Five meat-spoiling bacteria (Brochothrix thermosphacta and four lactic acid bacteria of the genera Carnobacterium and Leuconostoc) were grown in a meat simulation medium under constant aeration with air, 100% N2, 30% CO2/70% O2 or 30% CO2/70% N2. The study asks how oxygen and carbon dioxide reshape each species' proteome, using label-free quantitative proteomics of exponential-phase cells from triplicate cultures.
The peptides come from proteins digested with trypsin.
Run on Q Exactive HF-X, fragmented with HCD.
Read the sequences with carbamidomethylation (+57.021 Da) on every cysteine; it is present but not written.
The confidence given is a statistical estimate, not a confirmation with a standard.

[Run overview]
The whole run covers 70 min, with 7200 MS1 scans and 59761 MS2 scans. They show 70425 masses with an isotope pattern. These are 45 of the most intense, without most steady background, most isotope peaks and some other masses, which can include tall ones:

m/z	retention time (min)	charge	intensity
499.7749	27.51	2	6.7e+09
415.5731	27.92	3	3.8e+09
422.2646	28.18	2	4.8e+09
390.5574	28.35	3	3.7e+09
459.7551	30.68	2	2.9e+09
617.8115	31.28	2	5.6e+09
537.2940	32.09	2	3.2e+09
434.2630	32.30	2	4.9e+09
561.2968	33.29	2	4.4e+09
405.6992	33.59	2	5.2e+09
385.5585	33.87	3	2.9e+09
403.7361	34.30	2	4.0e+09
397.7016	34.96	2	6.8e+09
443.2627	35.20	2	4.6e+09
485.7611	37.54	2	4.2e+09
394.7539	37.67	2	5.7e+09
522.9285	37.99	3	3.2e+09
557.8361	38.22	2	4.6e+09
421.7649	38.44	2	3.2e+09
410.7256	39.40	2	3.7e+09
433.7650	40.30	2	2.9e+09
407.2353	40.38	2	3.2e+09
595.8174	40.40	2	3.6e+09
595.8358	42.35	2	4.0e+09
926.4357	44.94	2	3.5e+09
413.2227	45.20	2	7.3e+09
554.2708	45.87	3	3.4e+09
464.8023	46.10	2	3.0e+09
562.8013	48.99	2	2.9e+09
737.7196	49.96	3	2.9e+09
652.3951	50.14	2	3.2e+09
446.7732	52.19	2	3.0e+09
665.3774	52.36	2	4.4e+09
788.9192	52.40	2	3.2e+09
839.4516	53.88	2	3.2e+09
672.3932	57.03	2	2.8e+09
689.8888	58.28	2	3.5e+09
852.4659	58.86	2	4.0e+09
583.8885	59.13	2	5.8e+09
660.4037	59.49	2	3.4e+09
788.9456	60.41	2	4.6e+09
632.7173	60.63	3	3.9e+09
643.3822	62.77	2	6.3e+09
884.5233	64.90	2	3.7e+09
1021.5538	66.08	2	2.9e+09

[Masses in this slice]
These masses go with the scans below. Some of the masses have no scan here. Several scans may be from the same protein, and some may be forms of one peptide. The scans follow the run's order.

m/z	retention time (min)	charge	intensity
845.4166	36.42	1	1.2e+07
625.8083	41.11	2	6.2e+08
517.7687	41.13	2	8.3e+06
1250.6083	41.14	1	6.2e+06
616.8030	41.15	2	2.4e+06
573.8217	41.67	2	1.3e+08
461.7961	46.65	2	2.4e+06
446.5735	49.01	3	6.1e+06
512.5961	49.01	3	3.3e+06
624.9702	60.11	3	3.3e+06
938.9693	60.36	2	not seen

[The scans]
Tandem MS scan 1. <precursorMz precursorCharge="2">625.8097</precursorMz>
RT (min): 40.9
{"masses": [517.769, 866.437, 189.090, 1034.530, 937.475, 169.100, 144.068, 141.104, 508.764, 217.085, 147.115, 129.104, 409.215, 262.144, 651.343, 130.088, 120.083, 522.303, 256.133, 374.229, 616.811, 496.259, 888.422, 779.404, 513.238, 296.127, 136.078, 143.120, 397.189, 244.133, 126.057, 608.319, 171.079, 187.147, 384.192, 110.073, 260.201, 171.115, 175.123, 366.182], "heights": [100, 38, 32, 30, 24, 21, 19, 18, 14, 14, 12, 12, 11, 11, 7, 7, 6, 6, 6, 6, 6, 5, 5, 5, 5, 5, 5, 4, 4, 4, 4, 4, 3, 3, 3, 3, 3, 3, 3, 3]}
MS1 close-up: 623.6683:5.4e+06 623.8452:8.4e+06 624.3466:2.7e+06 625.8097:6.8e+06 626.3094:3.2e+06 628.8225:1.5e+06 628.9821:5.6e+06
Likeliest peptide: DTPASQELFDK (99%)
Protein: UPF0342 protein BTBSAS_90085 (yheA, A0A1D2L2L8)
What each peak is:
517.769 → y9²⁺
866.437 → y7
189.090 → a2
1034.530 → y9
937.475 → y8
169.100 → internal PA
141.104 → internal PA-CO
508.764 → y9-H2O²⁺
217.085 → b2
147.115 → y1
129.104 → y1-H2O
409.215 → y3
262.144 → y2
651.343 → y5
130.088 → y1-NH3
120.083 → immonium F
522.303 → y4
256.133 → internal PAS
779.404 → y6
513.238 → internal PASQE
296.127 → b3-H2O
244.133 → y2-H2O
384.192 → internal PASQ

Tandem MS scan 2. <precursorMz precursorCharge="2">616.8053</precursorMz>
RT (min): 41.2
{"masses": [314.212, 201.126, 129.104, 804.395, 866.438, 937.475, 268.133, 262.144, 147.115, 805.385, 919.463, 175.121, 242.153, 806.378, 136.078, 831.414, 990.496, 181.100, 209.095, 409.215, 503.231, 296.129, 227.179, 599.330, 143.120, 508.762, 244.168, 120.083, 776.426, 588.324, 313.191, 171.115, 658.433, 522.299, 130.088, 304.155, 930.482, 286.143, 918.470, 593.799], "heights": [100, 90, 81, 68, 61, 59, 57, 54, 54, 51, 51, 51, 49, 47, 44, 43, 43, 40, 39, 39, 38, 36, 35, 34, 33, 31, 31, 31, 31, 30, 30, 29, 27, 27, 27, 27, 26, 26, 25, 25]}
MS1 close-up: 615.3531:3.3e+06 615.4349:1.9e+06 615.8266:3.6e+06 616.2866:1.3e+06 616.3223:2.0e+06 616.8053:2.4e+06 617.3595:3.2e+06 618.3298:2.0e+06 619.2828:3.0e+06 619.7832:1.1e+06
Likeliest peptide: D(-h2o)TPASQELFDK (20%); or DT(-h2o)PASQELFDK (15%); or DTPAS(-h2o)QELFDK (10%); or DTPASQE(-h2o)LFDK (5%); or something else (50%)
The fragments leave the site open.
Protein: UPF0342 protein BTBSAS_90085 (yheA, A0A1D2L2L8), if the peptide is right
What each peak is (top candidate):
129.104 → y1-H2O
866.438 → y7
937.475 → y8
268.133 → a3
262.144 → y2
147.115 → y1
919.463 → y8-H2O
806.378 → b8-H2O
409.215 → y3
296.129 → b3
508.762 → y9-H2O²⁺
120.083 → immonium F
522.299 → y4
130.088 → y1-NH3

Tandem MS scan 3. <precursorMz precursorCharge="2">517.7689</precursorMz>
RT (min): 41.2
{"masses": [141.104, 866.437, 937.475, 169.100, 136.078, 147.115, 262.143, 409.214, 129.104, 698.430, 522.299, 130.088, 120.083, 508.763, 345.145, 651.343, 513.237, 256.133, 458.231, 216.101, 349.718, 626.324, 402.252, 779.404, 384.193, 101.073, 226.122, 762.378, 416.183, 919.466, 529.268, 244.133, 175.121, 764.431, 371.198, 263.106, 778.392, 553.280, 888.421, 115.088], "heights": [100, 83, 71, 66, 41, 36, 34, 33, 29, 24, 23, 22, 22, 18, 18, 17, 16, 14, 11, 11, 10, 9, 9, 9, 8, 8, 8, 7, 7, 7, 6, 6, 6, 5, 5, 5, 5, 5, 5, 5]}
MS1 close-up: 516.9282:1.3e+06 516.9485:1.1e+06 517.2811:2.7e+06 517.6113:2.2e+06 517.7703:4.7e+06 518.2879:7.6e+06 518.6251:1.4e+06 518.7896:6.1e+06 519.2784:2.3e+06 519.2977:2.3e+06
Against scan 1, the neutral mass is about 216.08 Da lighter. The two peak together, so the shorter may have broken off the longer in the ion source. Shared peaks include that scan's y1, y2, y3, y4, y5, y6, y7 and y8.
Likeliest peptide: PASQELFDK (99%)
Protein: UPF0342 protein BTBSAS_90085 (yheA, A0A1D2L2L8)
What each peak is:
141.104 → a2
866.437 → y7
937.475 → y8
169.100 → b2
147.115 → y1
262.143 → y2
409.214 → y3
129.104 → y1-H2O
522.299 → y4
130.088 → y1-NH3
120.083 → immonium F
508.763 → precursor-H2O²⁺
345.145 → internal SQE
651.343 → y5
513.237 → b5
256.133 → b3
458.231 → internal SQEL
216.101 → internal SQ
626.324 → b6
779.404 → y6
384.193 → b4
101.073 → immonium Q
762.378 → y6-NH3
416.183 → internal ASQE
919.466 → y8-H2O
244.133 → y2-H2O
371.198 → internal QEL
263.106 → internal FD
888.421 → b8

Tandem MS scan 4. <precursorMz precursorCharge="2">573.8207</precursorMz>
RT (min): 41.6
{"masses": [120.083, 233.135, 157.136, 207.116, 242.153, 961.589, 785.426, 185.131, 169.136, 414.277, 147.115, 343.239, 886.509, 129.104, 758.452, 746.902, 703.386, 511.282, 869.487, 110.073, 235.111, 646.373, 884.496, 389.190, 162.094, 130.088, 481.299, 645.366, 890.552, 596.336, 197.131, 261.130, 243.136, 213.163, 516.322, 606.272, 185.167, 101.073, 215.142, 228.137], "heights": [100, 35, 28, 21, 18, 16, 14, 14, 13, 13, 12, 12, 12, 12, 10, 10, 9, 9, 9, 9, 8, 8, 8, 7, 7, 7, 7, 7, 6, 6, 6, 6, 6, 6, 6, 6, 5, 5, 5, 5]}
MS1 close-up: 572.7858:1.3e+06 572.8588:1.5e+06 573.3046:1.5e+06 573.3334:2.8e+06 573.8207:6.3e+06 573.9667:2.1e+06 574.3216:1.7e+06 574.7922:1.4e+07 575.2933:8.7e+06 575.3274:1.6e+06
Likeliest peptide: M(ox)IQLELQQK (99%)
Protein: UPF0342 protein BTBSAS_90085 (yheA, A0A1D2L2L8)
What each peak is:
233.135 → a2
147.115 → y1
886.509 → y7
129.104 → y1-H2O
758.452 → y6
869.487 → y7-NH3
389.190 → b3
130.088 → y1-NH3
645.366 → y5
197.131 → b2-CH4SO
261.130 → b2
516.322 → y4
101.073 → immonium Q

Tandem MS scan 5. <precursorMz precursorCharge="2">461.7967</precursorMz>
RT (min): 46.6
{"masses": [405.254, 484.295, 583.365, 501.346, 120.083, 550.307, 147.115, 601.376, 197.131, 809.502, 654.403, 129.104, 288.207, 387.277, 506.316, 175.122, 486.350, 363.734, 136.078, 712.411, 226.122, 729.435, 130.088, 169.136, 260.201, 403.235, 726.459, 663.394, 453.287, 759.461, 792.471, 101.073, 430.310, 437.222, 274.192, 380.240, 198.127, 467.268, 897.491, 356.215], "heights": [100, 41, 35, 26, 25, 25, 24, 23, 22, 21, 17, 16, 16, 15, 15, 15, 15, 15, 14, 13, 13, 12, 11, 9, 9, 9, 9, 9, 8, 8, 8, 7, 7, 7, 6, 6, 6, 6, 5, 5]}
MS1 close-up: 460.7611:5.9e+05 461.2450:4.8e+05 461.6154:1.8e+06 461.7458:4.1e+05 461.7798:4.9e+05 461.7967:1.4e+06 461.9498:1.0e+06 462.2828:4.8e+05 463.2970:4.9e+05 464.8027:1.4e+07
Likeliest peptide: IGELHILK (90%)
Protein: Inositol 2-dehydrogenase (iolG, A0AAW9K411, Carnobacterium maltaromaticum)
What each peak is:
405.254 → y7²⁺
550.307 → b5
147.115 → y1
809.502 → y7
129.104 → y1-H2O
130.088 → y1-NH3
260.201 → y2
663.394 → b6
453.287 → precursor-NH3²⁺
792.471 → y7-NH3
437.222 → internal GELH

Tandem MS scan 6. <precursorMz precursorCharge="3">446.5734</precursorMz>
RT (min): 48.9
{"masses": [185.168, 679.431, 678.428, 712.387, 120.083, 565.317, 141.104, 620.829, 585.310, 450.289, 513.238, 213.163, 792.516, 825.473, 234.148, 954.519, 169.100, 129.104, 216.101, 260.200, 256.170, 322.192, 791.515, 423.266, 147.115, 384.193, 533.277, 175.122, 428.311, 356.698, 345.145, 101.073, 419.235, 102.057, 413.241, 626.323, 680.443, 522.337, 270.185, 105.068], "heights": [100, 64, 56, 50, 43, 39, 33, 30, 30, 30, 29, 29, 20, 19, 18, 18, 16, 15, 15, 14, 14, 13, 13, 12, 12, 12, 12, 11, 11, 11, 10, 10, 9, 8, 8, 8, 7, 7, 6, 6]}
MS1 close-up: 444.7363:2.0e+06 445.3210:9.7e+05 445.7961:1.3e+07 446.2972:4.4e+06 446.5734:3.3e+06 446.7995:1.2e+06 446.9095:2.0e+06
Compared with scan 3, this peptide measures about 303.18 Da heavier. Shared peaks include scan 3's b2, b4, b5 and b6. Shifted by that mass: that scan's y1 to 450.289 (y3 here), y2 to 565.317 (y4 here), y3 to 712.387 (y5 here), y4 to 825.473 (y6 here), y5 to 954.519 (y7 here).
Likeliest peptide: PASQELFDKFR (99%)
Protein: UPF0342 protein BTBSAS_90085 (yheA, A0A1D2L2L8)
What each peak is:
712.387 → y5
120.083 → immonium F
565.317 → y4
141.104 → a2
620.829 → y10²⁺
585.310 → y9²⁺
450.289 → y3
513.238 → b5
825.473 → y6
954.519 → y7
169.100 → b2
216.101 → internal SQ
322.192 → y2
384.193 → b4
533.277 → y8-NH3²⁺
175.122 → y1
356.698 → y5²⁺
345.145 → internal SQE
101.073 → immonium Q
102.057 → immonium E
413.241 → y6²⁺
626.323 → b6

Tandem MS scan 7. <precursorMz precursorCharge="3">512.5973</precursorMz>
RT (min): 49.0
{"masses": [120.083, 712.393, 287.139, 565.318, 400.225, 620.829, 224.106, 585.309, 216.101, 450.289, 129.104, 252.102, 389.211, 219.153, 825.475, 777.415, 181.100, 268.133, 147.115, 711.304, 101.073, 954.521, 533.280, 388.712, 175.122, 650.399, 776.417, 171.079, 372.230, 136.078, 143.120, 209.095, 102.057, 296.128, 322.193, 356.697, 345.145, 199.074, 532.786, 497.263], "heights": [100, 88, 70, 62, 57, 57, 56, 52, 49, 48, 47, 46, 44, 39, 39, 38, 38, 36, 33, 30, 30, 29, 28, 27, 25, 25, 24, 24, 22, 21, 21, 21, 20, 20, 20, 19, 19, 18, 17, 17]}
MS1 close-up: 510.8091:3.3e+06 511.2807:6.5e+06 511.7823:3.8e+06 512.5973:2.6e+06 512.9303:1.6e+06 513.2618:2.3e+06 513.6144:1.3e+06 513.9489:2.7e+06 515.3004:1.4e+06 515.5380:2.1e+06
Likeliest peptide: D(-h2o)TPASQELFDKFR (50%); or DT(-h2o)PASQELFDKFR (40%)
The fragments leave the site open.
Protein: UPF0342 protein BTBSAS_90085 (yheA, A0A1D2L2L8)
What each peak is (top candidate):
120.083 → immonium F
712.393 → y5
287.139 → internal ASQ
565.318 → y4
620.829 → y10²⁺
585.309 → y9²⁺
216.101 → internal SQ
450.289 → y3
825.475 → y6
268.133 → a3
711.304 → b7
101.073 → immonium Q
954.521 → y7
533.280 → y8-NH3²⁺
175.122 → y1
171.079 → a2
102.057 → immonium E
296.128 → b3
322.193 → y2
356.697 → y5²⁺
345.145 → internal SQE
199.074 → b2
532.786 → y8-H2O²⁺

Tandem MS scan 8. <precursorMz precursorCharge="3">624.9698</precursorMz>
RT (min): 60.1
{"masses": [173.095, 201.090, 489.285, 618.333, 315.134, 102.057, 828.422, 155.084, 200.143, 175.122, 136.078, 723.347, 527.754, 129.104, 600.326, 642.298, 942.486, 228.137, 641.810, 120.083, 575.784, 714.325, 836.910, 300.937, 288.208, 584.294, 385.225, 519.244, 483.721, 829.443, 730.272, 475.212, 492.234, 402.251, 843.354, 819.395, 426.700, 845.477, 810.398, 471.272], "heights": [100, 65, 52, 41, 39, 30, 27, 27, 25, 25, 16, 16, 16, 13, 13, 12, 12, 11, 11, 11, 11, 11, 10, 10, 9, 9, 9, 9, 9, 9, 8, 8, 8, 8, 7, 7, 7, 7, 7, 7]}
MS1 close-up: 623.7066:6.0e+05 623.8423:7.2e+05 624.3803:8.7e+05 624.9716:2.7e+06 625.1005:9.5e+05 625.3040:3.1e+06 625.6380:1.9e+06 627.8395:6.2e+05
Likeliest peptide: AENLYDIANNLESNLR with an aluminium ion in place of three protons (+23.958 Da) (unlocalised) (90%)
Protein: UPF0342 protein BTBSAS_90085 (yheA, A0A1D2L2L8)
What each peak is:
173.095 → a2
201.090 → b2
489.285 → y4
315.134 → b3
102.057 → immonium E
200.143 → internal NL-CO
175.122 → y1
136.078 → immonium Y
723.347 → y12²⁺
527.754 → y9²⁺
228.137 → internal NL
641.810 → y11²⁺
575.784 → y10-NH3²⁺
836.910 → y14²⁺
288.208 → y2
584.294 → y10²⁺
385.225 → y3-NH3
519.244 → y9-NH3²⁺
483.721 → y8-NH3²⁺
492.234 → y8²⁺
402.251 → y3
819.395 → b7
426.700 → y7-NH3²⁺
471.272 → y4-H2O

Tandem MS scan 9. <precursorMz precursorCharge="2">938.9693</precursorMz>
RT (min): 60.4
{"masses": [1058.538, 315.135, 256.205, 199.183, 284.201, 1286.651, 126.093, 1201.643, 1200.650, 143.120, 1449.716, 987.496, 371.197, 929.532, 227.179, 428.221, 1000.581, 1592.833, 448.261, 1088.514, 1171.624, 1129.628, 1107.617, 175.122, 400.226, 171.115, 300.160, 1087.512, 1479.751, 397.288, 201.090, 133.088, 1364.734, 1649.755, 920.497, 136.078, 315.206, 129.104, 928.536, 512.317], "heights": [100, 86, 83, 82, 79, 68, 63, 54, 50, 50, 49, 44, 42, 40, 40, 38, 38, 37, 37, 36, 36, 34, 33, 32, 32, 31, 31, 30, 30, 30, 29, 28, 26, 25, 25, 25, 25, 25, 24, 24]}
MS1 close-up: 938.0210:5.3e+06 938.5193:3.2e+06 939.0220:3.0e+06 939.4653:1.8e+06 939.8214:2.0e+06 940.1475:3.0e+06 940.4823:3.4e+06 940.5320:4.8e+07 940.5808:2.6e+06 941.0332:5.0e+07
Compared with scan 8, this peptide measures about 4.04 Da heavier. Shared peaks include scan 8's b2, b3 and y1.
Likeliest peptide: AENLYDIANNLES(fo)NLR (80%); or something else (20%)
Protein: UPF0342 protein BTBSAS_90085 (yheA, A0A1D2L2L8), if the peptide is right
What each peak is:
1058.538 → y9
315.135 → b3
1286.651 → y11
1449.716 → y12
987.496 → y8
428.221 → b4
1171.624 → y10
175.122 → y1
400.226 → a4
300.160 → internal DIA
201.090 → b2
136.078 → immonium Y

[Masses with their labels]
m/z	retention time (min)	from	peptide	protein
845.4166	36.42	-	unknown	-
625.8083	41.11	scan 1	DTPASQELFDK	yheA
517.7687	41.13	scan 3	PASQELFDK	yheA
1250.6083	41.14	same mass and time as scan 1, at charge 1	DTPASQELFDK	yheA
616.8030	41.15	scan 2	D(-h2o)TPASQELFDK (only a guess)	yheA, if the peptide is right
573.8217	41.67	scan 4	M(ox)IQLELQQK	yheA
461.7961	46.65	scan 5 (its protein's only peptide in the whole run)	IGELHILK	iolG (rests on one peptide)
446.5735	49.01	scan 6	PASQELFDKFR	yheA
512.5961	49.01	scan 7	D(-h2o)TPASQELFDKFR (site uncertain)	yheA
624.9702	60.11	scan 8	AENLYDIANNLESNLR, carrying an aluminium ion in place of three protons (+23.958 Da) at an undetermined site	yheA
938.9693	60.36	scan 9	AENLYDIANNLES(fo)NLR (uncertain)	yheA, if the peptide is right

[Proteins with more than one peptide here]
- Scans 1, 3, 4, 6, 7 and 8: 6 peptides of UPF0342 protein BTBSAS_90085 (yheA, A0A1D2L2L8). These scans cover residues 2-17 and 34-55 of its 119 residues. Scans 2 and 9 may belong here too.